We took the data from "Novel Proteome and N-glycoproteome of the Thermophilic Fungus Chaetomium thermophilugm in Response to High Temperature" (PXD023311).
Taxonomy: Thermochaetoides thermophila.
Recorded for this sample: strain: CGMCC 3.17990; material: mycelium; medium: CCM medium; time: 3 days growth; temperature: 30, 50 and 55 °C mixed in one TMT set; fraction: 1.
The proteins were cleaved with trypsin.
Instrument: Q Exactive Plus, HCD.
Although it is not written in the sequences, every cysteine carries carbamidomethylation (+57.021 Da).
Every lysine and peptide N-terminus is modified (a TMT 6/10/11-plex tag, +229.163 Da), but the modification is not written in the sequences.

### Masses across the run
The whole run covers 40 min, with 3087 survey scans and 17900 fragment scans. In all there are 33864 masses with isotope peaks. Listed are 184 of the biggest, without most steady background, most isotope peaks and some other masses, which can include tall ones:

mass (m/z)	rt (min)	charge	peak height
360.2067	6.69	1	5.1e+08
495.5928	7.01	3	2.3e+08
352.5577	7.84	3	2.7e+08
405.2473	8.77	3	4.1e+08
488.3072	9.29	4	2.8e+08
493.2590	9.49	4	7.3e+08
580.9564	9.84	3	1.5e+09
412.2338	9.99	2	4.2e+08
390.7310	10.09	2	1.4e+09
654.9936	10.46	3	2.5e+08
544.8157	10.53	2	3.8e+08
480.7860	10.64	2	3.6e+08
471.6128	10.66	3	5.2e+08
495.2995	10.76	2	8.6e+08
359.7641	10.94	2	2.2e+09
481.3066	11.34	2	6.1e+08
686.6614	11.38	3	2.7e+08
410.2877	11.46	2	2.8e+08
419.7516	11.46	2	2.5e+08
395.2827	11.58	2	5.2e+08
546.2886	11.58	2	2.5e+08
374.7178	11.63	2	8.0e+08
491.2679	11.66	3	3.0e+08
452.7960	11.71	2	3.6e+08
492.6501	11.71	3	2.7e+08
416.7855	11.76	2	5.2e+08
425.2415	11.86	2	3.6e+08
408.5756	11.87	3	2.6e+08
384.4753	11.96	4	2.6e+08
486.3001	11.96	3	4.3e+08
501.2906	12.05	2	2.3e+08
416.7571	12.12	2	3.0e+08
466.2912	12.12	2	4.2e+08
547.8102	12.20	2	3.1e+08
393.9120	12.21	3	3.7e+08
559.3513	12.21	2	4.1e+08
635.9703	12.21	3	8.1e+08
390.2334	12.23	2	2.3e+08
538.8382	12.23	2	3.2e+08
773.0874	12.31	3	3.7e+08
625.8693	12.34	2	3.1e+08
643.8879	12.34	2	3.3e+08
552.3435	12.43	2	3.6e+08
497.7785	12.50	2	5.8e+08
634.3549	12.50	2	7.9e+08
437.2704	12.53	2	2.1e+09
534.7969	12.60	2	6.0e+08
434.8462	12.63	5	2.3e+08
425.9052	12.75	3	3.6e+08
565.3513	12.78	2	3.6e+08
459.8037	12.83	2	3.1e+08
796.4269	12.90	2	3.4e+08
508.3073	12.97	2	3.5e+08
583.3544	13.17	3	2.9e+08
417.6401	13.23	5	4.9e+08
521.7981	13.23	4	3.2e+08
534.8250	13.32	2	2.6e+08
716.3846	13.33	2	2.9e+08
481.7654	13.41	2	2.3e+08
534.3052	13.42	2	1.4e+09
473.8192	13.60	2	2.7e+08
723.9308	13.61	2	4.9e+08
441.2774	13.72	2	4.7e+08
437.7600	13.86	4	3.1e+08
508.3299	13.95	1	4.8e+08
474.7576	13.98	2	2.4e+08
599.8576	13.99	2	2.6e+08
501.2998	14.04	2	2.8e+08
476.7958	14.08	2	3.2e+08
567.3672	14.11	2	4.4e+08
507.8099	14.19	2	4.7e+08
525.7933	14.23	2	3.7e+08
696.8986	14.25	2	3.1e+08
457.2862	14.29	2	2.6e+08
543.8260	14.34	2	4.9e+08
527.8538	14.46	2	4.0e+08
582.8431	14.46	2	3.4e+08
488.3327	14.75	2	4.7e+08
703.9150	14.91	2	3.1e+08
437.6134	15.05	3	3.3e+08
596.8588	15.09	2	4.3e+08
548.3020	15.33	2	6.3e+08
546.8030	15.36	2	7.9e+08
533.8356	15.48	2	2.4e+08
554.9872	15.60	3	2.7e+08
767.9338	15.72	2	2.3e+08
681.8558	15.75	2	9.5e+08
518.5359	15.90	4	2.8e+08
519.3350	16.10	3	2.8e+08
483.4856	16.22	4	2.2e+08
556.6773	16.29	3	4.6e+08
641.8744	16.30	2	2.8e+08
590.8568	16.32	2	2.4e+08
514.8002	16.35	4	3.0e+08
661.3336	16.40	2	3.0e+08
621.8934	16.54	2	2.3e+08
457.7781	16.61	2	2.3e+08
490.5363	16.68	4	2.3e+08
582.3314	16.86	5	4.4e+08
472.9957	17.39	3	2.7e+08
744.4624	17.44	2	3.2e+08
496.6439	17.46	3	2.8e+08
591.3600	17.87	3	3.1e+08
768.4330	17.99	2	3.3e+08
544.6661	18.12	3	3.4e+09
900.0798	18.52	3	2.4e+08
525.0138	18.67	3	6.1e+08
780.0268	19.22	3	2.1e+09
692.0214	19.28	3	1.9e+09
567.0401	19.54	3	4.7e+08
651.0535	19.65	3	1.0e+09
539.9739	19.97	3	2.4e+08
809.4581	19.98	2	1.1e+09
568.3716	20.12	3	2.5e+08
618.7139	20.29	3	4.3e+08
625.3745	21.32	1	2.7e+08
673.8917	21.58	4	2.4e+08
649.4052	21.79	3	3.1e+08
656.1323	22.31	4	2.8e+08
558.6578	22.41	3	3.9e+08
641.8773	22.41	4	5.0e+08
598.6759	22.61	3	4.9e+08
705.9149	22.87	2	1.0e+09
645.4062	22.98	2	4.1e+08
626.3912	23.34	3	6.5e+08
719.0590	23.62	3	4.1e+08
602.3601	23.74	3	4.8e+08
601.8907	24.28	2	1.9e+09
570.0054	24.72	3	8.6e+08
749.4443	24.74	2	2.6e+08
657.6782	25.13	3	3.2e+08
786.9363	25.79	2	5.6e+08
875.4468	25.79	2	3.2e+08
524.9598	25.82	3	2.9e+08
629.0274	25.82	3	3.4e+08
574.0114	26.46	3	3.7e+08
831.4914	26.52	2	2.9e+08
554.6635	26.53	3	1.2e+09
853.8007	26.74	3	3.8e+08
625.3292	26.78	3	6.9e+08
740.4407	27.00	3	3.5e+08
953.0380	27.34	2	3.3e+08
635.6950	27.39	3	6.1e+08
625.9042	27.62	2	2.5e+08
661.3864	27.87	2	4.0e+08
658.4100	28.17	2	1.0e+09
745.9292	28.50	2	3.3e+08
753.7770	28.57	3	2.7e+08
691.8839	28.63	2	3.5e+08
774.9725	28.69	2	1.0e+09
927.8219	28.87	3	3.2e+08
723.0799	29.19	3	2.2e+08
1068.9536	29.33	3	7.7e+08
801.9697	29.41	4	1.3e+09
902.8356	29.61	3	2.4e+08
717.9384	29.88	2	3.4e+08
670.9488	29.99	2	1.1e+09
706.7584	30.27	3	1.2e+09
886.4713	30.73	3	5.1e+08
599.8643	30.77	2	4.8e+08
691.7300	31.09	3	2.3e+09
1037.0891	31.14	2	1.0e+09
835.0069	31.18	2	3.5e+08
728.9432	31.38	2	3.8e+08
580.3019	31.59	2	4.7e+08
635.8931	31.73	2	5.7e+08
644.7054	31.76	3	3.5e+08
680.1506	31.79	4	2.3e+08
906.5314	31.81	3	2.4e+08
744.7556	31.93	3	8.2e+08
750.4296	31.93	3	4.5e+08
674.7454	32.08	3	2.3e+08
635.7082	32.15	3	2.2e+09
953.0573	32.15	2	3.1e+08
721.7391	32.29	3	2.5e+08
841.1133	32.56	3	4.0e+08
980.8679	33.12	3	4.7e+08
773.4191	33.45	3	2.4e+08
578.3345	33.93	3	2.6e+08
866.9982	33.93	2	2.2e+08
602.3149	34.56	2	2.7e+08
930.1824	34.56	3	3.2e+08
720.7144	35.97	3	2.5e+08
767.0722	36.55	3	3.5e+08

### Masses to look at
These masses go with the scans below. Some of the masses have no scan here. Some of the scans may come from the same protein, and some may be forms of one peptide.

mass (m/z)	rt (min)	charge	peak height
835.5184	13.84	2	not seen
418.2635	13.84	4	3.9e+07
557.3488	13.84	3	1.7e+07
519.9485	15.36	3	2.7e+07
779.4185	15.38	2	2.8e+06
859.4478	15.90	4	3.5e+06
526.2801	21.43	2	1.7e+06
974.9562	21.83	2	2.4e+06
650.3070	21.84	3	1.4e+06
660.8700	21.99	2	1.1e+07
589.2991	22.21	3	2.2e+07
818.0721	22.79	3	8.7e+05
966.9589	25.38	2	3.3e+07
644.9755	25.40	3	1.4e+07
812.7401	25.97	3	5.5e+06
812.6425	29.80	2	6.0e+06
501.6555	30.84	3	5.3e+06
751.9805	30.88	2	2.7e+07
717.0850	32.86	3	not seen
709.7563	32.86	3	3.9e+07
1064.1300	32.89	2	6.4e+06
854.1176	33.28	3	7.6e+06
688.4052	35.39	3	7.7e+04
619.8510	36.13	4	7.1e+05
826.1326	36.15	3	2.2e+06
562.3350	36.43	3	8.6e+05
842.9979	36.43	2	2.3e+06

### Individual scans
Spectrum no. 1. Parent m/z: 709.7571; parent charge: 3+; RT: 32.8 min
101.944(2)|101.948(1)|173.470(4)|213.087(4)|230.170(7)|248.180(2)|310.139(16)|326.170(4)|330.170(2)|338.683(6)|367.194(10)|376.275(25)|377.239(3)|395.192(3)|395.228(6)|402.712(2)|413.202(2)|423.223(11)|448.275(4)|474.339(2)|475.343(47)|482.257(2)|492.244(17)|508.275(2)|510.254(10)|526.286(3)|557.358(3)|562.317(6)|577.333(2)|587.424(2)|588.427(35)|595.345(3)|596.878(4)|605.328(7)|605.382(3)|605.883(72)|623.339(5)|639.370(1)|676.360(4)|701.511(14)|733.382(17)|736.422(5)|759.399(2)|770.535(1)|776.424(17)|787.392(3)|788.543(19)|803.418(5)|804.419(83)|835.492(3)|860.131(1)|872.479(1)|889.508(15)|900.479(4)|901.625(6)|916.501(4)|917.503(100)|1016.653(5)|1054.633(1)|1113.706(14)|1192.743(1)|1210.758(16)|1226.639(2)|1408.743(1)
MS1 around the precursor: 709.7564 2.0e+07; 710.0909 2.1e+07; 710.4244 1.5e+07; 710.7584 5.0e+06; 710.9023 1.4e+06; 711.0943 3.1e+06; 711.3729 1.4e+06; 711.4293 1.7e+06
Suggested sequence: FANNGALPPDLSLIVK 0.99
Peaks accounted for: 213.087 [int(PD)], 230.170 [cleaved tag], 310.139 [int(PPD)], 326.170 [int(PDL)], 376.275 [y1], 377.239 [b1], 413.202 [int(PDLS)], 423.223 [int(LPPD)], 448.275 [b2], 475.343 [y2], 510.254 [int(PPDLS)], 526.286 [int(PDLSL)], 557.358 [y8^2], 562.317 [b3], 588.427 [y3], 596.878 [y9-H2O^2], 605.883 [y9^2], 623.339 [int(PPDLSL)], 639.370 [int(PDLSLI)], 676.360 [b4], 701.511 [y4], 733.382 [b5], 770.535 [y5-H2O], 776.424 [a6], 787.392 [b6-NH3], 788.543 [y5], 804.419 [b6], 889.508 [a7], 900.479 [b7-NH3], 901.625 [y6], 917.503 [b7], 1016.653 [y7], 1113.706 [y8], 1192.743 [y9-H2O], 1210.758 [y9], 1226.639 [b10], 1408.743 [b12-H2O]

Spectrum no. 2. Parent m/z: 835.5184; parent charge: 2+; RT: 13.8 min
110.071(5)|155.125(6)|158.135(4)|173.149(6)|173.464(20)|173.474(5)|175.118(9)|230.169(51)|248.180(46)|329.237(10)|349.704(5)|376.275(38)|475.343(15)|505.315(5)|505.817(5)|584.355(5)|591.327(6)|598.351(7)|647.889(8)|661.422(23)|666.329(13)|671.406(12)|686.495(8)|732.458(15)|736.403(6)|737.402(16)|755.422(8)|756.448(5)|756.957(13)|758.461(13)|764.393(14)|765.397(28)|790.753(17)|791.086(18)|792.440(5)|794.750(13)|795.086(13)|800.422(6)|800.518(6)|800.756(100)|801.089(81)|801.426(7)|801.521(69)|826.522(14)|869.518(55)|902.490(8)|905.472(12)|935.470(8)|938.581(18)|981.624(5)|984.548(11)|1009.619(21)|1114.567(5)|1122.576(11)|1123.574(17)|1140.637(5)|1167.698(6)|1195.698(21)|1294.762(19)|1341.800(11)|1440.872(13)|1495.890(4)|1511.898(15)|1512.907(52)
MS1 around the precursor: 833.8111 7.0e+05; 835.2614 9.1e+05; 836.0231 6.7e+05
Suggested sequence: VKDHAWVK 0.99
Peaks accounted for: 110.071 [imm. H], 230.169 [cleaved tag], 329.237 [b1], 376.275 [y1], 475.343 [y2], 505.315 [b5^2], 505.817 [b5^2 iso1], 598.351 [b6^2], 647.889 [b7^2], 661.422 [y3], 671.406 [y7^2], 686.495 [b2], 732.458 [y4], 801.521 [b3], 826.522 [precursor-H2O^2], 869.518 [y5], 938.581 [b4], 981.624 [a5], 984.548 [y6], 1009.619 [b5], 1167.698 [a6], 1195.698 [b6], 1294.762 [b7], 1341.800 [y7]

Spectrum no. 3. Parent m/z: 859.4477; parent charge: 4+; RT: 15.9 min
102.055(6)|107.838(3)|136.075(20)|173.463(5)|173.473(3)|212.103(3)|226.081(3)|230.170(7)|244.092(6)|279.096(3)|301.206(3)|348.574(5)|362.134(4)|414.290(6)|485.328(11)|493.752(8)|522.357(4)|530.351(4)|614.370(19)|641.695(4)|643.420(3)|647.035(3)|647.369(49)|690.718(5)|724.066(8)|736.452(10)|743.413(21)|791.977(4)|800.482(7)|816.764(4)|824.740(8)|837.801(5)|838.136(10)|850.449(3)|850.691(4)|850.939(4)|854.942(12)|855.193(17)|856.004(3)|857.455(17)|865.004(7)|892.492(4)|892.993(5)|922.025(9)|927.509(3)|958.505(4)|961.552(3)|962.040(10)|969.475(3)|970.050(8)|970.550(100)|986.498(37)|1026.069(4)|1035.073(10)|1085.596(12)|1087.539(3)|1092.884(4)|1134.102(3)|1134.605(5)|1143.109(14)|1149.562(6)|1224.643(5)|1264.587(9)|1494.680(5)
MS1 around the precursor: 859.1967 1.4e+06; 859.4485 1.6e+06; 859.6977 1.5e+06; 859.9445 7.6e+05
Suggested sequence: ALAEENEYDTEPNEQGEIEKRPGK picked at isotope +1 0.99
Peaks accounted for: 102.055 [imm. E], 136.075 [imm. Y], 212.103 [int(PN)], 226.081 [int(EN-H2O)], 230.170 [cleaved tag], 244.092 [int(EN)], 279.096 [int(YD)], 301.206 [b1], 348.574 [y5^3], 414.290 [b2], 485.328 [b3], 522.357 [y5^2], 530.351 [y3], 614.370 [b4], 643.420 [y7^2], 647.369 [y13^3], 724.066 [y15^3], 736.452 [y9^2], 743.413 [b5], 800.482 [y10^2], 816.764 [y17^3], 854.942 [precursor-NH3^4], 855.193 [precursor-NH3^4 iso1], 856.004 [y11-H2O^2], 857.455 [b6], 865.004 [y11^2], 922.025 [y12^2], 958.505 [a7], 961.552 [y13-H2O^2], 962.040 [y13-NH3^2], 969.475 [b7-NH3], 970.550 [y13^2], 986.498 [b7], 1026.069 [y14-H2O^2], 1035.073 [y14^2], 1085.596 [y15^2], 1134.102 [y16-H2O^2], 1134.605 [y16-NH3^2], 1143.109 [y16^2], 1149.562 [b8], 1224.643 [y17^2], 1264.587 [b9], 1494.680 [b11]

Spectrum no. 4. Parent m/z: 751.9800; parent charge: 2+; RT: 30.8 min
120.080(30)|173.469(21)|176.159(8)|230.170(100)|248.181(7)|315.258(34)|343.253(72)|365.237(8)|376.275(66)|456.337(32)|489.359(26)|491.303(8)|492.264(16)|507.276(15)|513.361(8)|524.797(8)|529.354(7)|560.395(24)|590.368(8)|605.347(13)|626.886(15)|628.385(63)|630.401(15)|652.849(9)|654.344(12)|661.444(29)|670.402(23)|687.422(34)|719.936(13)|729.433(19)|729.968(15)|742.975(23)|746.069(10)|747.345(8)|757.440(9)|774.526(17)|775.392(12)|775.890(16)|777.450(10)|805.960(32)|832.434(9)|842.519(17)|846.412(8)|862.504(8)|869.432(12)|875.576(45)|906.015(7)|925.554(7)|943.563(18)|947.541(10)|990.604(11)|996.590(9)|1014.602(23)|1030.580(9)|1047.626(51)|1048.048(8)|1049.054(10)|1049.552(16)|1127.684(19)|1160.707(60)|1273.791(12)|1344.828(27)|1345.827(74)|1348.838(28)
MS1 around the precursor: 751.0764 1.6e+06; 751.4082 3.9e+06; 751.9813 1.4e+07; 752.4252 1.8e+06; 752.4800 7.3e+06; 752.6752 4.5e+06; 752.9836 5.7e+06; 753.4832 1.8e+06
Suggested sequence: IIGDTLTALK 0.99
Peaks accounted for: 230.170 [cleaved tag], 315.258 [a1], 343.253 [b1], 376.275 [y1], 456.337 [b2], 489.359 [y2], 513.361 [b3], 560.395 [y3], 628.385 [b4], 661.444 [y4], 729.433 [b5], 742.975 [precursor-H2O^2], 774.526 [y5], 842.519 [b6], 875.576 [y6], 925.554 [b7-H2O], 943.563 [b7], 990.604 [y7], 996.590 [b8-H2O], 1014.602 [b8], 1047.626 [y8], 1127.684 [b9], 1160.707 [y9]

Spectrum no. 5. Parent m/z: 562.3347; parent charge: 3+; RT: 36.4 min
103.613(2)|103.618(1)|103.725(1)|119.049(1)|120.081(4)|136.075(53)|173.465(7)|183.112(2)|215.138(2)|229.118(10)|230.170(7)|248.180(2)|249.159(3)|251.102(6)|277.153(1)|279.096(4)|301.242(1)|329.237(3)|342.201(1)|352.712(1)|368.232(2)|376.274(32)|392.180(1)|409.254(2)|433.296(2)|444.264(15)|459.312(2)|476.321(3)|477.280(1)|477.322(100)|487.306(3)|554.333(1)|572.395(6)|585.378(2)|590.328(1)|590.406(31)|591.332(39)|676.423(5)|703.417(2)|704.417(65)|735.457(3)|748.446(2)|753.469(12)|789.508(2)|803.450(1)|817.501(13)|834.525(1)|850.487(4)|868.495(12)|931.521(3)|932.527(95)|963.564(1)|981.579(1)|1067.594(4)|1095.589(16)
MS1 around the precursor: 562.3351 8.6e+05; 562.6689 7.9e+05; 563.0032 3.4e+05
Suggested sequence: VDFLLDYLTK 0.99
Peaks accounted for: 120.081 [imm. F], 136.075 [imm. Y], 215.138 [int(LT)], 229.118 [int(LD)], 230.170 [cleaved tag], 249.159 [int(YL-CO)], 251.102 [int(DY-CO)], 277.153 [int(YL)], 279.096 [int(DY)], 301.242 [a1], 329.237 [b1], 342.201 [int(LLD)], 368.232 [y4-H2O^2], 376.274 [y1], 392.180 [int(LDY)], 444.264 [b2], 459.312 [y2-H2O], 477.322 [y2], 572.395 [y3-H2O], 590.406 [y3], 591.332 [b3], 676.423 [a4], 704.417 [b4], 735.457 [y4-H2O], 753.469 [y4], 789.508 [a5], 817.501 [b5], 850.487 [y5-H2O], 868.495 [y5], 932.527 [b6], 963.564 [y6-H2O], 981.579 [y6], 1067.594 [a7], 1095.589 [b7]

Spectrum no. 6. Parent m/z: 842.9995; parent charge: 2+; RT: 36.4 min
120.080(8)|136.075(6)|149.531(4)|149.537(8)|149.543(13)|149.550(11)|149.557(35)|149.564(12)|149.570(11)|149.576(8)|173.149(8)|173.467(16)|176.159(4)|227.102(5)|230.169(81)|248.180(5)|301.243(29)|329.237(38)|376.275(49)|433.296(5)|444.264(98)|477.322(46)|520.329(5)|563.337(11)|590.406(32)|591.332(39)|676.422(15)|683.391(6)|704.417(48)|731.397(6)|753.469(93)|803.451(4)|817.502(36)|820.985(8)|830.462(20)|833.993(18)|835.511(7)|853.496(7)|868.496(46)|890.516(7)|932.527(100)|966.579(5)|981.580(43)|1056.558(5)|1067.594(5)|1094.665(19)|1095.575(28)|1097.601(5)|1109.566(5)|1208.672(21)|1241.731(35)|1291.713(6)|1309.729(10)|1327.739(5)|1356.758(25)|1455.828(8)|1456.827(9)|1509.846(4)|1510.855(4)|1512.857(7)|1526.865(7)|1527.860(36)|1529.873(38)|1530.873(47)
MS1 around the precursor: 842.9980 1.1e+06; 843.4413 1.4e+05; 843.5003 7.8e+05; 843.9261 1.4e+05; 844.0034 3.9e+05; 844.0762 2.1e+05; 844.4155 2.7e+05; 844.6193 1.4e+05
Same neutral mass as scan 5, in a different charge state and at about the same time. Shared peaks include that scan's b5, b6, y1, y2, y3, y4, y5 and y6.
Suggested sequence: VDFLLDYLTK 0.99
Peaks accounted for: 120.080 [imm. F], 136.075 [imm. Y], 230.169 [cleaved tag], 301.243 [a1], 329.237 [b1], 376.275 [y1], 444.264 [b2], 477.322 [y2], 563.337 [a3], 590.406 [y3], 591.332 [b3], 676.422 [a4], 704.417 [b4], 753.469 [y4], 817.502 [b5], 833.993 [precursor-H2O^2], 868.496 [y5], 932.527 [b6], 981.580 [y6], 1094.665 [y7], 1208.672 [b8], 1241.731 [y8], 1291.713 [b9-H2O], 1309.729 [b9], 1356.758 [y9]

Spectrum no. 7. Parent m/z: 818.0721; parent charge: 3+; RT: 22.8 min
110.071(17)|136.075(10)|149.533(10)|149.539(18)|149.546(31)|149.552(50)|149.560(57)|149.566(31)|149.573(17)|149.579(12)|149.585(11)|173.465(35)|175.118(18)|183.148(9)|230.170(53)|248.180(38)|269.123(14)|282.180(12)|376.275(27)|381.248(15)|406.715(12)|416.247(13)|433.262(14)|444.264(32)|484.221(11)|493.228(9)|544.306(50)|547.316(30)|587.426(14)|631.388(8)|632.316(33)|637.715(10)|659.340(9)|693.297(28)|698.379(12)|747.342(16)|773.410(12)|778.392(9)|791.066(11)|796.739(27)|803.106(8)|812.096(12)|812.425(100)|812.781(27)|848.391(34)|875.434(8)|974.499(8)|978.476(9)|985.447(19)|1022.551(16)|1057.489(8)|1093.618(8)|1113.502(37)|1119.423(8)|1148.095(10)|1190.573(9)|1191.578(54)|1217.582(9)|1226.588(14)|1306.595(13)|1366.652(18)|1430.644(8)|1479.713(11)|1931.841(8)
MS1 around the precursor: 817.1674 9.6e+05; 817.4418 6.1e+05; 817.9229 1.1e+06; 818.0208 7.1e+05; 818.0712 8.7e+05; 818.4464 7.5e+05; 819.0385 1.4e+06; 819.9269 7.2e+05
Suggested sequence: WQPGNPIGM(ox)IGAHTDSPCLR 0.99
Peaks accounted for: 110.071 [imm. H], 175.118 [y1], 230.170 [cleaved tag], 269.123 [int(PGN)], 416.247 [b1], 484.221 [y8-H2O^2], 493.228 [y8^2], 544.306 [b2], 632.316 [y5], 698.379 [b4], 747.342 [y6], 796.739 [precursor-CH4SO^3], 812.425 [b5], 848.391 [y7], 985.447 [y8], 1022.551 [b7], 1113.502 [y10], 1226.588 [y11], 1366.652 [y13-CH4SO], 1430.644 [y13]

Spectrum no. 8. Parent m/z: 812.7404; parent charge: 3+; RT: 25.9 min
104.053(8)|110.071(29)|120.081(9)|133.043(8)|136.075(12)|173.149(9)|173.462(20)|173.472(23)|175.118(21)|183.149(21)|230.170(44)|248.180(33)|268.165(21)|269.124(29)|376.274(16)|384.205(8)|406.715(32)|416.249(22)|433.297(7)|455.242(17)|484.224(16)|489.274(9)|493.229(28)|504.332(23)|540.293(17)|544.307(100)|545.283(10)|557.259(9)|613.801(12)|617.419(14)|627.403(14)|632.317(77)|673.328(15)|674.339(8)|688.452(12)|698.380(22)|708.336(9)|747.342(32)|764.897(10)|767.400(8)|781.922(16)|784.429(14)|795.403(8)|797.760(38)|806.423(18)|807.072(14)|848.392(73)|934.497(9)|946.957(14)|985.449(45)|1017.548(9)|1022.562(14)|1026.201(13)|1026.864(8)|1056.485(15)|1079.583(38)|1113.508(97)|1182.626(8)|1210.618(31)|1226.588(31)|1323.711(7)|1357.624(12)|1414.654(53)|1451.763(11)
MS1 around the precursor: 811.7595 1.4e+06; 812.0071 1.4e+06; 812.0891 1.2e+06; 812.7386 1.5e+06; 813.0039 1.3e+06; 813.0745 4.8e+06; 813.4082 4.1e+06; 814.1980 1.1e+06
Against scan 7, this peptide measures about 16.00 Da lighter. Recurring here: scan 7's y1, y5, y6, y7, y8, y8^2, y10 and y11. Shifted by that mass: scan 7's y13 to 1414.654.
Suggested sequence: WQPGNPIGMIGAHTDSPCLR 0.99
Peaks accounted for: 104.053 [imm. M], 110.071 [imm. H], 133.043 [imm. C(cam)], 175.118 [y1], 230.170 [cleaved tag], 268.165 [int(PIG)], 269.124 [int(PGN)], 416.249 [b1], 484.224 [y8-H2O^2], 493.229 [y8^2], 544.307 [b2], 545.283 [y4], 557.259 [y10^2], 613.801 [y11^2], 632.317 [y5], 698.380 [b4], 747.342 [y6], 795.403 [b5-NH3], 807.072 [precursor-NH3^3], 848.392 [y7], 946.957 [y18^2], 985.449 [y8], 1022.562 [b7], 1056.485 [y9], 1079.583 [b8], 1113.508 [y10], 1182.626 [a9], 1210.618 [b9], 1226.588 [y11], 1323.711 [b10], 1357.624 [y12], 1414.654 [y13], 1451.763 [b12]

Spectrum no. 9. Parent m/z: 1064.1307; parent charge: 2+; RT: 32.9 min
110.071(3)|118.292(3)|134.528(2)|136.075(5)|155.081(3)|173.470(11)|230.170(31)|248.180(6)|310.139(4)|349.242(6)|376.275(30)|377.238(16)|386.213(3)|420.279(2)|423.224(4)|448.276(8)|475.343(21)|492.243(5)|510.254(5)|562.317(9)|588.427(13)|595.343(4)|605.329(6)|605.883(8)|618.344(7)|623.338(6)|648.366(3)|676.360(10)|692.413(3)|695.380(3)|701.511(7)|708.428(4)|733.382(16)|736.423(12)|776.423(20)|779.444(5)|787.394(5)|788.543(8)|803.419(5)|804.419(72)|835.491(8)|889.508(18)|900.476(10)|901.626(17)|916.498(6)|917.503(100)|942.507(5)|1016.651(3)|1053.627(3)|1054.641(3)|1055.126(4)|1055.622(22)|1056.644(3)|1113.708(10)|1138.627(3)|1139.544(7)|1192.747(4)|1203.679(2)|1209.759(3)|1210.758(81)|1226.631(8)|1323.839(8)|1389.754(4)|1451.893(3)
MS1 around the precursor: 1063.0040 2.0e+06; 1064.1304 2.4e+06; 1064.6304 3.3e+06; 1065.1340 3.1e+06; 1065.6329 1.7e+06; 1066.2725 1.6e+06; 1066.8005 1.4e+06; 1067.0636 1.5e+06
The same neutral mass as scan 1, at another charge and at about the same time. The peaks in common include scan 1's y3, y4, y5, y6, y7, y8, y9 and y9^2.
Suggested sequence: FANNGALPPDLSLIVK 0.99
Peaks accounted for: 230.170 [cleaved tag], 310.139 [int(PPD)], 349.242 [a1], 376.275 [y1], 377.238 [b1], 420.279 [a2], 423.224 [int(LPPD)], 448.276 [b2], 475.343 [y2], 510.254 [int(PPDLS)], 562.317 [b3], 588.427 [y3], 605.883 [y9^2], 623.338 [int(PPDLSL)], 648.366 [a4], 676.360 [b4], 701.511 [y4], 733.382 [b5], 776.423 [a6], 787.394 [b6-NH3], 788.543 [y5], 804.419 [b6], 889.508 [a7], 900.476 [b7-NH3], 901.626 [y6], 917.503 [b7], 1016.651 [y7], 1055.126 [precursor-H2O^2], 1055.622 [precursor-NH3^2], 1113.708 [y8], 1192.747 [y9-H2O], 1210.758 [y9], 1226.631 [b10], 1323.839 [y10], 1451.893 [y12]

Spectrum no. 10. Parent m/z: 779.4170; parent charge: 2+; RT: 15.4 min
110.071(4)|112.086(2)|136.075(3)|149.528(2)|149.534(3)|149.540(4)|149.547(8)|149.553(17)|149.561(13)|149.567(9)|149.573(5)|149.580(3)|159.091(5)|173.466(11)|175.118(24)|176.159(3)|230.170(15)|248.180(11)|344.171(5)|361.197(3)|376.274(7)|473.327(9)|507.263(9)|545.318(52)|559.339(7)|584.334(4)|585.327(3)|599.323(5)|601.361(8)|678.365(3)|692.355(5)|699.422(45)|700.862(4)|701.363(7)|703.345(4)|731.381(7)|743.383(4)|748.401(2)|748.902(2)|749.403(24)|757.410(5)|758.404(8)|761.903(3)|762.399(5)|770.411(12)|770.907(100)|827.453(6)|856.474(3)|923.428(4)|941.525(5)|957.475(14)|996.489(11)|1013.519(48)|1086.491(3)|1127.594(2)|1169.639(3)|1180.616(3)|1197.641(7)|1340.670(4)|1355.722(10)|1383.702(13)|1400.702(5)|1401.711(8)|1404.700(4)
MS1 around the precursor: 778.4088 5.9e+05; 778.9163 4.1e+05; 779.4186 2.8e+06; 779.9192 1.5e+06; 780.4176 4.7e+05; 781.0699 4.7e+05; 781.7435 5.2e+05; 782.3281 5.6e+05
Suggested sequence: GGTRPEADLAWR 0.90
Peaks accounted for: 112.086 [imm. R-NH3], 159.091 [imm. W], 175.118 [y1], 230.170 [cleaved tag], 344.171 [y2-NH3], 361.197 [y2], 507.263 [b8^2], 545.318 [y4], 584.334 [b4-NH3], 599.323 [b10^2], 601.361 [b4], 731.381 [y6], 770.411 [precursor-H2O^2], 770.907 [precursor-NH3^2], 827.453 [b6], 957.475 [y8], 996.489 [b8-NH3], 1013.519 [b8], 1169.639 [a10], 1180.616 [b10-NH3], 1197.641 [b10]

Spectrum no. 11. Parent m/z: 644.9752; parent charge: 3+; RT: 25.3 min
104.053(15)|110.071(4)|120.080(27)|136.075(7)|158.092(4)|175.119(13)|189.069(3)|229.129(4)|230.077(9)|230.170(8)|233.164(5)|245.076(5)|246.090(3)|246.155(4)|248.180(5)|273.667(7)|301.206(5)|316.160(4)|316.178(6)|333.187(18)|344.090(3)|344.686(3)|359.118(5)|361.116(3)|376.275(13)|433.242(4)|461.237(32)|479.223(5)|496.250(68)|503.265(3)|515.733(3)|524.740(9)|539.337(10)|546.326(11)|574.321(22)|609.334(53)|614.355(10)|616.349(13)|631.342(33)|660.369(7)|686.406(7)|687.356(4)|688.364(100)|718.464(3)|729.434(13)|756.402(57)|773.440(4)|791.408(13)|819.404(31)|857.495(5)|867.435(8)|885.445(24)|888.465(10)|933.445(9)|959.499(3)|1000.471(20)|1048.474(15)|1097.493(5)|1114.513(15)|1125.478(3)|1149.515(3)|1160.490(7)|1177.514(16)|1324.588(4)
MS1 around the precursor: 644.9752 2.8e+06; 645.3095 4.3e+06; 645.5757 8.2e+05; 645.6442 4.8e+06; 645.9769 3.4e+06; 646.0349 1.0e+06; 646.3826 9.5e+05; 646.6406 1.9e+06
Suggested sequence: ACIGGMNDEFIYSAR 0.99
Peaks accounted for: 104.053 [imm. M], 120.080 [imm. F], 136.075 [imm. Y], 158.092 [y1-NH3], 175.119 [y1], 189.069 [int(GM)], 229.129 [y2-NH3], 230.077 [int(ND)], 230.170 [cleaved tag], 245.076 [int(DE)], 246.090 [int(MN)], 246.155 [y2], 301.206 [b1], 316.160 [y3-NH3], 333.187 [y3], 359.118 [int(NDE)], 361.116 [int(MND)], 433.242 [a2], 461.237 [b2], 479.223 [y4-NH3], 496.250 [y4], 546.326 [a3], 574.321 [b3], 609.334 [y5], 631.342 [b4], 660.369 [a5], 688.364 [b5], 756.402 [y6], 791.408 [a6], 819.404 [b6], 867.435 [y7-H2O], 885.445 [y7], 933.445 [b7], 1000.471 [y8], 1048.474 [b8], 1097.493 [y9-NH3], 1114.513 [y9], 1149.515 [a9], 1160.490 [b9-NH3], 1177.514 [b9], 1324.588 [b10]

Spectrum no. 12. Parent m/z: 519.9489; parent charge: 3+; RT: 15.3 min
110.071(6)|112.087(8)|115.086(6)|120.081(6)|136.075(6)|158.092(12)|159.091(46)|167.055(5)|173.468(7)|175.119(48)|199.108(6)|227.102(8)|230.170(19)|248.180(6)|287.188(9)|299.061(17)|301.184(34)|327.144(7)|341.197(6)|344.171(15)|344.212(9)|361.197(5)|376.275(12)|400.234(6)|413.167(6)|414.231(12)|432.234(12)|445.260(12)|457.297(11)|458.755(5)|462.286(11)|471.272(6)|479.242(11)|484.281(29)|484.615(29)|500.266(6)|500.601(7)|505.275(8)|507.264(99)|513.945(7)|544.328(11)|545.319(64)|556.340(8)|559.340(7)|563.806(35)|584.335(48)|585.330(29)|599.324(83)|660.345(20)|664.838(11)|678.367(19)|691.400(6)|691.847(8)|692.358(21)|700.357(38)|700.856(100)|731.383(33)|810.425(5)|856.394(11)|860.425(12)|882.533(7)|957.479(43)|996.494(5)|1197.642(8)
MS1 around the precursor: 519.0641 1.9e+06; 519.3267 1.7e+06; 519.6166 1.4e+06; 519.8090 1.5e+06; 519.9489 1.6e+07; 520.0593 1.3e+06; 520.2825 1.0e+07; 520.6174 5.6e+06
The same neutral mass as scan 10, at another charge and at about the same time. Recurring here: scan 10's b8^2, b10, b10^2, y1, y2, y4, y6 and y8.
Suggested sequence: GGTRPEADLAWR 0.99
Peaks accounted for: 112.087 [imm. R-NH3], 158.092 [y1-NH3], 159.091 [imm. W], 175.119 [y1], 199.108 [int(PE-CO)], 227.102 [int(PE)], 230.170 [cleaved tag], 287.188 [b1], 301.184 [b4^2], 341.197 [b5-NH3^2], 344.171 [y2-NH3], 344.212 [b2], 361.197 [y2], 413.167 [int(PEAD)], 414.231 [b6^2], 432.234 [y3], 445.260 [b3], 479.242 [y8^2], 507.264 [b8^2], 513.945 [precursor-H2O^3], 545.319 [y4], 563.806 [b9^2], 584.335 [b4-NH3], 599.324 [b10^2], 660.345 [y5], 692.358 [b11^2], 731.383 [y6], 810.425 [b6-NH3], 860.425 [y7], 957.479 [y8], 996.494 [b8-NH3], 1197.642 [b10]

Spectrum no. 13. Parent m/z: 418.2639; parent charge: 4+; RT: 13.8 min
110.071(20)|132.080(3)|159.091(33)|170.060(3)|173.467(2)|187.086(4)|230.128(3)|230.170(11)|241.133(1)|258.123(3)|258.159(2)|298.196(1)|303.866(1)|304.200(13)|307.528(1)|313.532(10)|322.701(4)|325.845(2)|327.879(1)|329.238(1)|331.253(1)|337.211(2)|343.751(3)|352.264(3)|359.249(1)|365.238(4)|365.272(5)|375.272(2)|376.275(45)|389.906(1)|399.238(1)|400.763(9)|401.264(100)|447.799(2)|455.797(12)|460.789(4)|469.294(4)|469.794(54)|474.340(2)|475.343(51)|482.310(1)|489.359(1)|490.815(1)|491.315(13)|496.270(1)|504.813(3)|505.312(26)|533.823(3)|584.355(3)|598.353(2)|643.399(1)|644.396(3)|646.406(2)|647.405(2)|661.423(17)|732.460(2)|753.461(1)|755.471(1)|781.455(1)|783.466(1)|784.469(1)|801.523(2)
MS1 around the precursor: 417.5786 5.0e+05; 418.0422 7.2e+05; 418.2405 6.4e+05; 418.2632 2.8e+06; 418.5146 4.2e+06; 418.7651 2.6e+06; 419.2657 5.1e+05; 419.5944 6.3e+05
Same neutral mass as scan 2, at another charge and at about the same time. Recurring here: that scan's b1, b3, b5^2, b6^2, y1, y2, y3 and y4.
Suggested sequence: VKDHAWVK 0.99
Peaks accounted for: 110.071 [imm. H], 159.091 [imm. W], 230.128 [int(AW-CO)], 230.170 [cleaved tag], 258.123 [int(AW)], 313.532 [b4^3], 322.701 [y3-NH3^2], 329.238 [b1], 337.211 [b5^3], 343.751 [b2^2], 359.249 [y1-NH3], 376.275 [y1], 399.238 [b6^3], 401.264 [b3^2], 460.789 [b4-H2O^2], 469.794 [b4^2], 475.343 [y2], 505.312 [b5^2], 598.353 [b6^2], 644.396 [y3-NH3], 661.423 [y3], 732.460 [y4], 801.523 [b3]

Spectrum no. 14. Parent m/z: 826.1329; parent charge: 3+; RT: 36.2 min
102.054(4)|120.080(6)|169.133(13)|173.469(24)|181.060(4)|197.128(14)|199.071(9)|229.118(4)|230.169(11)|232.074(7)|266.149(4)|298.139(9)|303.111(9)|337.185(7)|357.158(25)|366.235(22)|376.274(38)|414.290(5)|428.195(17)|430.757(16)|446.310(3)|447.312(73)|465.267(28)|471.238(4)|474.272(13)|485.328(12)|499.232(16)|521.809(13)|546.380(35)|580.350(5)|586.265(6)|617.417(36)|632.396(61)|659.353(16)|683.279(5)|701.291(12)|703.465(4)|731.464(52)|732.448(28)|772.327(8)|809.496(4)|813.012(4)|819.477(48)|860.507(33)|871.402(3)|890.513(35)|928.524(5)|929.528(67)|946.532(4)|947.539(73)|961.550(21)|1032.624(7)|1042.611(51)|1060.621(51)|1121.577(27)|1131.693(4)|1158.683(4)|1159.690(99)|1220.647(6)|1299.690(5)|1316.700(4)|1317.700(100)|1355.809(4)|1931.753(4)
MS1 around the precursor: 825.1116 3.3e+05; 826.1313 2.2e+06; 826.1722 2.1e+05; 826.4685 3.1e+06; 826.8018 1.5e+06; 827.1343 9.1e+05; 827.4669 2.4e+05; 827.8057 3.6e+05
Suggested sequence: LAAFVESLVPVCAASDAVAK 0.99
Peaks accounted for: 102.054 [imm. E], 120.080 [imm. F], 169.133 [int(VP-CO)], 197.128 [int(VP)], 229.118 [int(VE)], 230.169 [cleaved tag], 232.074 [int(CA)], 303.111 [int(CAA)], 357.158 [int(PVC)], 376.274 [y1], 414.290 [b2], 428.195 [int(PVCA)], 447.312 [y2], 485.328 [b3], 499.232 [int(PVCAA)], 546.380 [y3], 586.265 [int(PVCAAS)], 617.417 [y4], 632.396 [b4], 659.353 [y11^2], 703.465 [a5], 731.464 [b5], 732.448 [y5], 819.477 [y6], 860.507 [b6], 890.513 [y7], 929.528 [b7-H2O], 947.539 [b7], 961.550 [y8], 1032.624 [a8], 1042.611 [b8-H2O], 1060.621 [b8], 1121.577 [y9], 1131.693 [a9], 1159.690 [b9], 1220.647 [y10], 1299.690 [y11-H2O], 1317.700 [y11], 1355.809 [b11]

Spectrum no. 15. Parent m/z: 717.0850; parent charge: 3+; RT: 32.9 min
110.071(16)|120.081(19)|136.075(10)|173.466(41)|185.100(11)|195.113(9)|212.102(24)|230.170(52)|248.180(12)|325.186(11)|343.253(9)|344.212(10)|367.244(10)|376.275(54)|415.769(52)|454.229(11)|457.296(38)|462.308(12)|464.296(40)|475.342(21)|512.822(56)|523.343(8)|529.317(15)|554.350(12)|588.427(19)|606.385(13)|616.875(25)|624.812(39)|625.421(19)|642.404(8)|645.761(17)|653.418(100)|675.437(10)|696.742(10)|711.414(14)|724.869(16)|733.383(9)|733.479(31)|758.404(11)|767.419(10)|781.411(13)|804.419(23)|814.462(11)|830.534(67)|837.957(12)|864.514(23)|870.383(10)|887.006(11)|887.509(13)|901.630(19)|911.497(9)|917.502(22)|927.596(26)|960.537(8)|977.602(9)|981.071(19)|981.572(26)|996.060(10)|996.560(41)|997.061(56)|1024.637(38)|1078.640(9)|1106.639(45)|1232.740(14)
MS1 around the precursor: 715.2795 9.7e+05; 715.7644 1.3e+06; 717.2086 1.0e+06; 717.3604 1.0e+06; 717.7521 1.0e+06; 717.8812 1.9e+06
Relative to scan 1, the neutral mass is about 21.98 Da heavier. The peaks in common include scan 1's b5, b6, b7, y1, y2, y3 and y6. Shifted by that mass, divided by the ion's charge: that scan's y9 to 1232.740, y9^2 to 616.875.
Suggested sequence: FANNGALPPDLSLIVK with a sodium ion in place of a proton (+21.982 Da); the site is not settled 0.90
Peaks accounted for: 120.081 [imm. F], 230.170 [cleaved tag], 376.275 [y1], 475.342 [y2], 588.427 [y3], 616.875 [y9^2], 711.414 [precursor-NH3^3], 733.383 [b5], 804.419 [b6], 887.006 [y15^2], 887.509 [y15^2 iso1], 901.630 [y6], 917.502 [b7], 1232.740 [y9]

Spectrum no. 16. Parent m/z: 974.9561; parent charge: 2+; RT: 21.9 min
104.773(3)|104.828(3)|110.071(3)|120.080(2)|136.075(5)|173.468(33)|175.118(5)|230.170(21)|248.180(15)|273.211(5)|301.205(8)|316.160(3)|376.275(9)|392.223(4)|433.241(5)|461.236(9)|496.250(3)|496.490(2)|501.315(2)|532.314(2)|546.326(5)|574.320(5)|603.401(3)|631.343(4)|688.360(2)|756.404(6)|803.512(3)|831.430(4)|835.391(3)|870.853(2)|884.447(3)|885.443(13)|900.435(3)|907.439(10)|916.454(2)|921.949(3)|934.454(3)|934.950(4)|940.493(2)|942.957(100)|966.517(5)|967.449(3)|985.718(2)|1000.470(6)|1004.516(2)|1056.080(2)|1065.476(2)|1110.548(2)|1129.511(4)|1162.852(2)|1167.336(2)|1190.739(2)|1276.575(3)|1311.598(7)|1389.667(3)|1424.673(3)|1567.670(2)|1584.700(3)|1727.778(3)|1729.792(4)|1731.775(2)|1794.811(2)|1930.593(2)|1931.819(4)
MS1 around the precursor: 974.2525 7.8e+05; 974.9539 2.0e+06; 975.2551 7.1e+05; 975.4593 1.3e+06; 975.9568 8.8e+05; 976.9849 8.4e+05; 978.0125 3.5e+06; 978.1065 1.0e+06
Relative to scan 11, the neutral mass is about 15.99 Da heavier. The peaks in common include scan 11's b3, b4, b5, y1, y4, y6, y7 and y8. Moved by the same mass: that scan's b6 to 835.391.
Suggested sequence: ACIGGM(ox)NDEFIYSAR 0.99
Peaks accounted for: 120.080 [imm. F], 136.075 [imm. Y], 175.118 [y1], 230.170 [cleaved tag], 273.211 [a1], 301.205 [b1], 316.160 [y3-NH3], 433.241 [a2], 461.236 [b2], 496.250 [y4], 546.326 [a3], 574.320 [b3], 631.343 [b4], 688.360 [b5], 756.404 [y6], 835.391 [b6], 885.443 [y7], 942.957 [precursor-CH4SO^2], 1000.470 [y8], 1129.511 [b9-CH4SO], 1276.575 [b10-CH4SO], 1311.598 [y12-CH4SO], 1389.667 [b11-CH4SO], 1424.673 [y13-CH4SO], 1584.700 [y14-CH4SO]

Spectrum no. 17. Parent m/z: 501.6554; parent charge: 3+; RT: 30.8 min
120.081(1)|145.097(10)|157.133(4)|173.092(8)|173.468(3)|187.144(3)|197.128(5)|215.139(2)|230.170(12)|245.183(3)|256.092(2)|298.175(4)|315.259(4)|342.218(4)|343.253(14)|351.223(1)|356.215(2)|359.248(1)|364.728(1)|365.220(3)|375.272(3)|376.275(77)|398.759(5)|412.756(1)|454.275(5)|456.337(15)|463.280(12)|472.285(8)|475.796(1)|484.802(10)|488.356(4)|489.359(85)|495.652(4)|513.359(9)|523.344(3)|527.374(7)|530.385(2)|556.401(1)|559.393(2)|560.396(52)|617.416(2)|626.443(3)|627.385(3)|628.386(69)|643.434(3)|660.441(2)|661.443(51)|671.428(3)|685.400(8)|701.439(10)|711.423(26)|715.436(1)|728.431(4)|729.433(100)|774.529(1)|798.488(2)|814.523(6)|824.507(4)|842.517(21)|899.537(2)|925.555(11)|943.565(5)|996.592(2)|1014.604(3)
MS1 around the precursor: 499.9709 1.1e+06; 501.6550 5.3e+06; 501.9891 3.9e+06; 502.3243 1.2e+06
The same neutral mass as scan 4, at another charge and at about the same time. Recurring here: scan 4's b6, b7, b8, y1, y2, y3, y4 and y5.
Suggested sequence: IIGDTLTALK 0.99
Peaks accounted for: 145.097 [int(TA-CO)], 173.092 [int(TA)], 187.144 [int(TL-CO)], 197.128 [int(TL-H2O)], 215.139 [int(TL)], 230.170 [cleaved tag], 245.183 [y2^2], 315.259 [a1], 343.253 [b1], 359.248 [y1-NH3], 376.275 [y1], 456.337 [b2], 489.359 [y2], 495.652 [precursor-H2O^3], 513.359 [b3], 560.396 [y3], 628.386 [b4], 643.434 [y4-H2O], 661.443 [y4], 701.439 [a5], 711.423 [b5-H2O], 729.433 [b5], 774.529 [y5], 814.523 [a6], 824.507 [b6-H2O], 842.517 [b6], 925.555 [b7-H2O], 943.565 [b7], 996.592 [b8-H2O], 1014.604 [b8]

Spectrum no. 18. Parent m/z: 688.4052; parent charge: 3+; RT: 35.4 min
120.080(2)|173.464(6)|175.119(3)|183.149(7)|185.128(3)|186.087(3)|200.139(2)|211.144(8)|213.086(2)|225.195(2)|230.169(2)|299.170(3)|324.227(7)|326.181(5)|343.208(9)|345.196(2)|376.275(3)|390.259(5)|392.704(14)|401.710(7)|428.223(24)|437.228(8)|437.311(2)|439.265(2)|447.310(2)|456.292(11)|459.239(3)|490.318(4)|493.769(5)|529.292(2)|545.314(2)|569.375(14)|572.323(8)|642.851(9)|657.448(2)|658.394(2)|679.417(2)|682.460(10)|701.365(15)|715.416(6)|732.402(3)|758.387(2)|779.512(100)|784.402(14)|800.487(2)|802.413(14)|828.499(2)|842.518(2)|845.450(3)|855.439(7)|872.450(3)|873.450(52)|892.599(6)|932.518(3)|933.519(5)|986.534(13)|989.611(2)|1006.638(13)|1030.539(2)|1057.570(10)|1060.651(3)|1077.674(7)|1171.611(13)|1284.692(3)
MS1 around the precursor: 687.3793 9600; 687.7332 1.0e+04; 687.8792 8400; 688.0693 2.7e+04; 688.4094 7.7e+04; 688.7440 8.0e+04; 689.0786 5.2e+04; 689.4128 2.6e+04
Suggested sequence: DNLETALANLPLILPAR 0.99
Peaks accounted for: 175.119 [y1], 183.149 [int(LP-CO)], 185.128 [int(AL)], 186.087 [int(AN)], 211.144 [int(LP)], 230.169 [cleaved tag], 299.170 [int(LAN)], 324.227 [int(LPL)], 326.181 [y3-NH3], 343.208 [y3], 345.196 [b1], 390.259 [y7^2], 437.311 [int(LPLI)], 439.265 [y4-NH3], 456.292 [y4], 459.239 [b2], 569.375 [y5], 572.323 [b3], 682.460 [y6], 701.365 [b4], 779.512 [y7], 784.402 [b5-H2O], 802.413 [b5], 845.450 [a6], 855.439 [b6-H2O], 873.450 [b6], 892.599 [y8], 986.534 [b7], 989.611 [y9-NH3], 1006.638 [y9], 1057.570 [b8], 1060.651 [y10-NH3], 1077.674 [y10], 1171.611 [b9], 1284.692 [b10]

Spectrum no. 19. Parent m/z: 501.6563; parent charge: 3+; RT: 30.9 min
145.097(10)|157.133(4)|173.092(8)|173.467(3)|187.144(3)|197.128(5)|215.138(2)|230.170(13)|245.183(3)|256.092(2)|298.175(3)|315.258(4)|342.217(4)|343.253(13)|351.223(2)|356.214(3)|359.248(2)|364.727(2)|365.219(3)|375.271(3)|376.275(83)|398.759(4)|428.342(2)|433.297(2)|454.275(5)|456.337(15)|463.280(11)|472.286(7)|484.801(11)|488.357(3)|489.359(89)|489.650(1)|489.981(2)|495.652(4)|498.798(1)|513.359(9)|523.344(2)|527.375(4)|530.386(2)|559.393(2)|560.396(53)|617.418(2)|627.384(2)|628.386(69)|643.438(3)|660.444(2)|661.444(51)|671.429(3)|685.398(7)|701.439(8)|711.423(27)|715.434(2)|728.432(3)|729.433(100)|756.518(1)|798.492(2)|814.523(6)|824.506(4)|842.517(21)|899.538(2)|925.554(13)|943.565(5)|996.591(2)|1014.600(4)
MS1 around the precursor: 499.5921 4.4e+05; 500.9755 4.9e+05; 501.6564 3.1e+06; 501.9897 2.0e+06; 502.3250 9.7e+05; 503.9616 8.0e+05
Same neutral mass as scan 4, in a different charge state and at about the same time. Shared peaks include that scan's b5, b6, b7, b8, y1, y2, y3 and y4.
Suggested sequence: IIGDTLTALK 0.99
Peaks accounted for: 145.097 [int(TA-CO)], 173.092 [int(TA)], 187.144 [int(TL-CO)], 197.128 [int(TL-H2O)], 215.138 [int(TL)], 230.170 [cleaved tag], 245.183 [y2^2], 315.258 [a1], 343.253 [b1], 359.248 [y1-NH3], 376.275 [y1], 428.342 [a2], 456.337 [b2], 489.359 [y2], 495.652 [precursor-H2O^3], 513.359 [b3], 560.396 [y3], 628.386 [b4], 643.438 [y4-H2O], 661.444 [y4], 701.439 [a5], 711.423 [b5-H2O], 729.433 [b5], 756.518 [y5-H2O], 814.523 [a6], 824.506 [b6-H2O], 842.517 [b6], 925.554 [b7-H2O], 943.565 [b7], 996.591 [b8-H2O], 1014.600 [b8]

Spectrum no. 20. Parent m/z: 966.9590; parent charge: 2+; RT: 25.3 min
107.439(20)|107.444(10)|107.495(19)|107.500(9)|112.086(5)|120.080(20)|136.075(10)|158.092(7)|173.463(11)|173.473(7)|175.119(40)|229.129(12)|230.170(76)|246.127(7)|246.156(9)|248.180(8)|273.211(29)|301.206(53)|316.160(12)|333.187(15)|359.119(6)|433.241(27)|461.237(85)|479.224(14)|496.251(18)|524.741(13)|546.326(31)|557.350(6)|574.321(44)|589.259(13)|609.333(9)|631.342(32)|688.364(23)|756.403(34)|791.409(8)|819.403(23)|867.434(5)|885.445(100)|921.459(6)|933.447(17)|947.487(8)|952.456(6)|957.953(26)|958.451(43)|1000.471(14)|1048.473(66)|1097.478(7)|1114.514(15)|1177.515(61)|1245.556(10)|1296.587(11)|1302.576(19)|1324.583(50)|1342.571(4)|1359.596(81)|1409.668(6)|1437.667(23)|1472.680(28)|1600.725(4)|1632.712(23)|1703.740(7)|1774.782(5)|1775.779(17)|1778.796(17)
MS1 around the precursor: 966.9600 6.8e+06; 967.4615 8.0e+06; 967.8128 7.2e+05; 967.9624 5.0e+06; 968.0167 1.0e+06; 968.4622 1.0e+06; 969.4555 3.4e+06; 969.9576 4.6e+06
The same neutral mass as scan 11, at another charge and at about the same time. Shared peaks include that scan's y2, y3, y4, y5, y6, y7, y8 and y9.
Suggested sequence: ACIGGMNDEFIYSAR 0.99
Peaks accounted for: 112.086 [imm. R-NH3], 120.080 [imm. F], 136.075 [imm. Y], 158.092 [y1-NH3], 175.119 [y1], 229.129 [y2-NH3], 230.170 [cleaved tag], 246.156 [y2], 273.211 [a1], 301.206 [b1], 316.160 [y3-NH3], 333.187 [y3], 359.119 [int(NDE)], 433.241 [a2], 461.237 [b2], 479.224 [y4-NH3], 496.251 [y4], 546.326 [a3], 574.321 [b3], 609.333 [y5], 631.342 [b4], 688.364 [b5], 756.403 [y6], 791.409 [a6], 819.403 [b6], 867.434 [y7-H2O], 885.445 [y7], 933.447 [b7], 957.953 [precursor-H2O^2], 958.451 [precursor-NH3^2], 1000.471 [y8], 1048.473 [b8], 1097.478 [y9-NH3], 1114.514 [y9], 1177.515 [b9], 1245.556 [y10], 1296.587 [a10], 1302.576 [y11], 1324.583 [b10], 1342.571 [y12-NH3], 1359.596 [y12], 1409.668 [a11], 1437.667 [b11], 1472.680 [y13], 1600.725 [b12], 1632.712 [y14]

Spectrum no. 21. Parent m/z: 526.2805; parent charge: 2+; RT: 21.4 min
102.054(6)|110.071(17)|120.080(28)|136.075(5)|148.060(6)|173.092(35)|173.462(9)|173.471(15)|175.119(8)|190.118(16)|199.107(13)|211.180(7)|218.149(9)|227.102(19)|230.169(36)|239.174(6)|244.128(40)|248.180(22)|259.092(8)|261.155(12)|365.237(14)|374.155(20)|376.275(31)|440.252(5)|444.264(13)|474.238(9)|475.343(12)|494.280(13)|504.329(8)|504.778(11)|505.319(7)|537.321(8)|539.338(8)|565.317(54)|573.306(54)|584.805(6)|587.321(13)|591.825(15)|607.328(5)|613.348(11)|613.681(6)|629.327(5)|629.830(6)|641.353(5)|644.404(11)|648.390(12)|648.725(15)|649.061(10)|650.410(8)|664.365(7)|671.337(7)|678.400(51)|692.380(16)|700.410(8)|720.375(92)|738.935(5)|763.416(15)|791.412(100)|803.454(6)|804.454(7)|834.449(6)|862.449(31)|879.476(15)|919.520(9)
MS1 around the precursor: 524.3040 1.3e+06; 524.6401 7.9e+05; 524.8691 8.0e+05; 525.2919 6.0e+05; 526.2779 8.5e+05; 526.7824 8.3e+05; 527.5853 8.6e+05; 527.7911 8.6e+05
Suggested sequence: TYALPEE 0.40
Peaks accounted for: 102.054 [imm. E], 136.075 [imm. Y], 148.060 [y1], 230.169 [cleaved tag], 259.092 [y2-H2O], 374.155 [y3], 494.280 [b2], 537.321 [a3], 565.317 [b3], 650.410 [a4], 678.400 [b4]

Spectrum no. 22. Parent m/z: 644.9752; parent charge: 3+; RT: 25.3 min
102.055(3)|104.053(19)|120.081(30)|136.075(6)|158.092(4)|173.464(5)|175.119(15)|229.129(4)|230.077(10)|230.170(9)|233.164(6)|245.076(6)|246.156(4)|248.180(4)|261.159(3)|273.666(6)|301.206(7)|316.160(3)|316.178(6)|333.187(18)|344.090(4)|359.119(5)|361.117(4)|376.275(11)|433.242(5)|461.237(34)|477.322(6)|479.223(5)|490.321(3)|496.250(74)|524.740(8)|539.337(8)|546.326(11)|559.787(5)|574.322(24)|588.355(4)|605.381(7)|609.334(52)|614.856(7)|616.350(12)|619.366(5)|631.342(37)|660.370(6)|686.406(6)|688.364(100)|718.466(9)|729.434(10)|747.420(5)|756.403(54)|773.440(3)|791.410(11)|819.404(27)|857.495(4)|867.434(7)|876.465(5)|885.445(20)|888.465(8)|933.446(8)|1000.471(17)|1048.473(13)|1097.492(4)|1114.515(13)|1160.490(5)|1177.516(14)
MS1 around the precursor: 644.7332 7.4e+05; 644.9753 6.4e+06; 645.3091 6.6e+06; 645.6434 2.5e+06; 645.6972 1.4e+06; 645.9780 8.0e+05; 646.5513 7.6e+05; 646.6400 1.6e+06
The same precursor as scan 11 and at about the same time. Recurring here: scan 11's y2, y3, y4, y5, y6, y7, y8 and y9.
Suggested sequence: ACIGGMNDEFIYSAR 0.99
Peaks accounted for: 102.055 [imm. E], 104.053 [imm. M], 120.081 [imm. F], 136.075 [imm. Y], 158.092 [y1-NH3], 175.119 [y1], 229.129 [y2-NH3], 230.077 [int(ND)], 230.170 [cleaved tag], 233.164 [int(FI-CO)], 245.076 [int(DE)], 246.156 [y2], 261.159 [int(FI)], 301.206 [b1], 316.160 [y3-NH3], 333.187 [y3], 359.119 [int(NDE)], 361.117 [int(MND)], 433.242 [a2], 461.237 [b2], 479.223 [y4-NH3], 496.250 [y4], 546.326 [a3], 574.322 [b3], 609.334 [y5], 631.342 [b4], 660.370 [a5], 688.364 [b5], 756.403 [y6], 791.410 [a6], 819.404 [b6], 867.434 [y7-H2O], 885.445 [y7], 933.446 [b7], 1000.471 [y8], 1048.473 [b8], 1097.492 [y9-NH3], 1114.515 [y9], 1160.490 [b9-NH3], 1177.516 [b9]

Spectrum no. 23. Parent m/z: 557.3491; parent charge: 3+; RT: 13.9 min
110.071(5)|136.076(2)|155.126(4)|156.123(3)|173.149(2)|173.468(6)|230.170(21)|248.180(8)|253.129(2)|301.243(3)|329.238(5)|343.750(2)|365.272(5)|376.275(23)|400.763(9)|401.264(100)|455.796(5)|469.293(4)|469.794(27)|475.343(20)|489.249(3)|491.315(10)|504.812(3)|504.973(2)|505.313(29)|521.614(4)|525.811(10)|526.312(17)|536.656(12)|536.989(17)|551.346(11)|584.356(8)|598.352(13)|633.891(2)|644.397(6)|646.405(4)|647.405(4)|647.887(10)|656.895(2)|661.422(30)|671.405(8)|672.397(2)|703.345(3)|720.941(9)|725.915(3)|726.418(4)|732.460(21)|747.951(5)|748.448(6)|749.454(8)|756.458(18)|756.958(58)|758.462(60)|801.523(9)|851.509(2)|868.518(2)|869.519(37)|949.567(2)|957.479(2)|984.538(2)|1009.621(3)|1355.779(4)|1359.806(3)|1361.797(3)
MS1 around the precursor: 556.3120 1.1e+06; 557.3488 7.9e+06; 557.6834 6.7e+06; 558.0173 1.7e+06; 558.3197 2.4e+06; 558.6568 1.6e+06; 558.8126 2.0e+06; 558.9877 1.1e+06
The same neutral mass as scan 13, at another charge and at about the same time. The peaks in common include that scan's b3^2, b4^2, b5^2, b6^2, y1, y2, y3 and y4.
Suggested sequence: VKDHAWVK 0.99
Peaks accounted for: 110.071 [imm. H], 230.170 [cleaved tag], 301.243 [a1], 329.238 [b1], 343.750 [b2^2], 376.275 [y1], 401.264 [b3^2], 469.794 [b4^2], 475.343 [y2], 505.313 [b5^2], 551.346 [precursor-H2O^3], 598.352 [b6^2], 644.397 [y3-NH3], 647.887 [b7^2], 661.422 [y3], 671.405 [y7^2], 732.460 [y4], 801.523 [b3], 869.519 [y5], 984.538 [y6], 1009.621 [b5]

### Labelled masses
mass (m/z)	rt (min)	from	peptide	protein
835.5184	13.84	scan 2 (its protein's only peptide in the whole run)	VKDHAWVK	Mannose-1-phosphate guanyltransferase (G0SAH0) (rests on one peptide)
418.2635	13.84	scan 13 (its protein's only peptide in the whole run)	VKDHAWVK	Mannose-1-phosphate guanyltransferase (G0SAH0) (rests on one peptide)
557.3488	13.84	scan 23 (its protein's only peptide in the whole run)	VKDHAWVK	Mannose-1-phosphate guanyltransferase (G0SAH0) (rests on one peptide)
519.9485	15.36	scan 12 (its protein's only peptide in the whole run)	GGTRPEADLAWR	Uncharacterized protein (G0SHL3) (rests on one peptide)
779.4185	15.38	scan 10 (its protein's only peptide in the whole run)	GGTRPEADLAWR	Uncharacterized protein (G0SHL3) (rests on one peptide)
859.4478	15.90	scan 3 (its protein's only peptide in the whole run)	ALAEENEYDTEPNEQGEIEKRPGK picked at isotope +1	quinol--cytochrome-c reductase (G0SES2) (rests on one peptide)
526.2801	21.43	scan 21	TYALPEE (only a guess)	Anaphase-promoting complex subunit 4 (G0S6I3), if the peptide is right
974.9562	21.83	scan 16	ACIGGM(ox)NDEFIYSAR	aspartyl aminopeptidase (G0SHL4)
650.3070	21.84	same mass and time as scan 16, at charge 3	ACIGGM(ox)NDEFIYSAR	aspartyl aminopeptidase (G0SHL4)
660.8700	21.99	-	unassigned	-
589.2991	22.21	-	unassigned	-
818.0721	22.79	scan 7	WQPGNPIGM(ox)IGAHTDSPCLR	aspartyl aminopeptidase (G0SHL4)
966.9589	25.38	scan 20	ACIGGMNDEFIYSAR	aspartyl aminopeptidase (G0SHL4)
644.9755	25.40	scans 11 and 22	ACIGGMNDEFIYSAR	aspartyl aminopeptidase (G0SHL4)
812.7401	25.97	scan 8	WQPGNPIGMIGAHTDSPCLR	aspartyl aminopeptidase (G0SHL4)
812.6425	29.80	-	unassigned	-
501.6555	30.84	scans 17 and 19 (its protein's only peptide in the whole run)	IIGDTLTALK	Alpha-keto ester reductase-like protein (G0RYA8) (rests on one peptide)
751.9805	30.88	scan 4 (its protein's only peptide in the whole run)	IIGDTLTALK	Alpha-keto ester reductase-like protein (G0RYA8) (rests on one peptide)
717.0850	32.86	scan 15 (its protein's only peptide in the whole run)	FANNGALPPDLSLIVK with a sodium ion in place of a proton (+21.982 Da); the site is not settled	quinol--cytochrome-c reductase (G0SES2) (rests on one peptide)
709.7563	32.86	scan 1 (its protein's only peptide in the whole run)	FANNGALPPDLSLIVK	quinol--cytochrome-c reductase (G0SES2) (rests on one peptide)
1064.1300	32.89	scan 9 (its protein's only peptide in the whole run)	FANNGALPPDLSLIVK	quinol--cytochrome-c reductase (G0SES2) (rests on one peptide)
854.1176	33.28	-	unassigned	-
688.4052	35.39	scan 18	DNLETALANLPLILPAR	Zn(2)-C6 fungal-type domain-containing protein (G0S0T7)
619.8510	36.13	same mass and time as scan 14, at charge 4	LAAFVESLVPVCAASDAVAK	Zn(2)-C6 fungal-type domain-containing protein (G0S0T7)
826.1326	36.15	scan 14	LAAFVESLVPVCAASDAVAK	Zn(2)-C6 fungal-type domain-containing protein (G0S0T7)
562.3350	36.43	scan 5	VDFLLDYLTK	Anaphase-promoting complex subunit 4 (G0S6I3)
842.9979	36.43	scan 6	VDFLLDYLTK	Anaphase-promoting complex subunit 4 (G0S6I3)

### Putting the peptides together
- Scans 1, 3, 9 and 15: 2 peptides of quinol--cytochrome-c reductase (CTHT_0059510, G0SES2, Chaetomium thermophilum). These scans cover residues 137-160 and 177-192 of its 324 residues.
- Scans 7, 8, 11, 16, 20 and 22: 2 peptides of aspartyl aminopeptidase (CTHT_0070450, G0SHL4, Chaetomium thermophilum). These scans cover residues 73-92 and 248-262 of its 484 residues.
- Scans 14 and 18: 2 peptides of Zn(2)-C6 fungal-type domain-containing protein (CTHT_0011190, G0S0T7, Chaetomium thermophilum). These scans cover residues 335-351 and 626-645 of its 804 residues.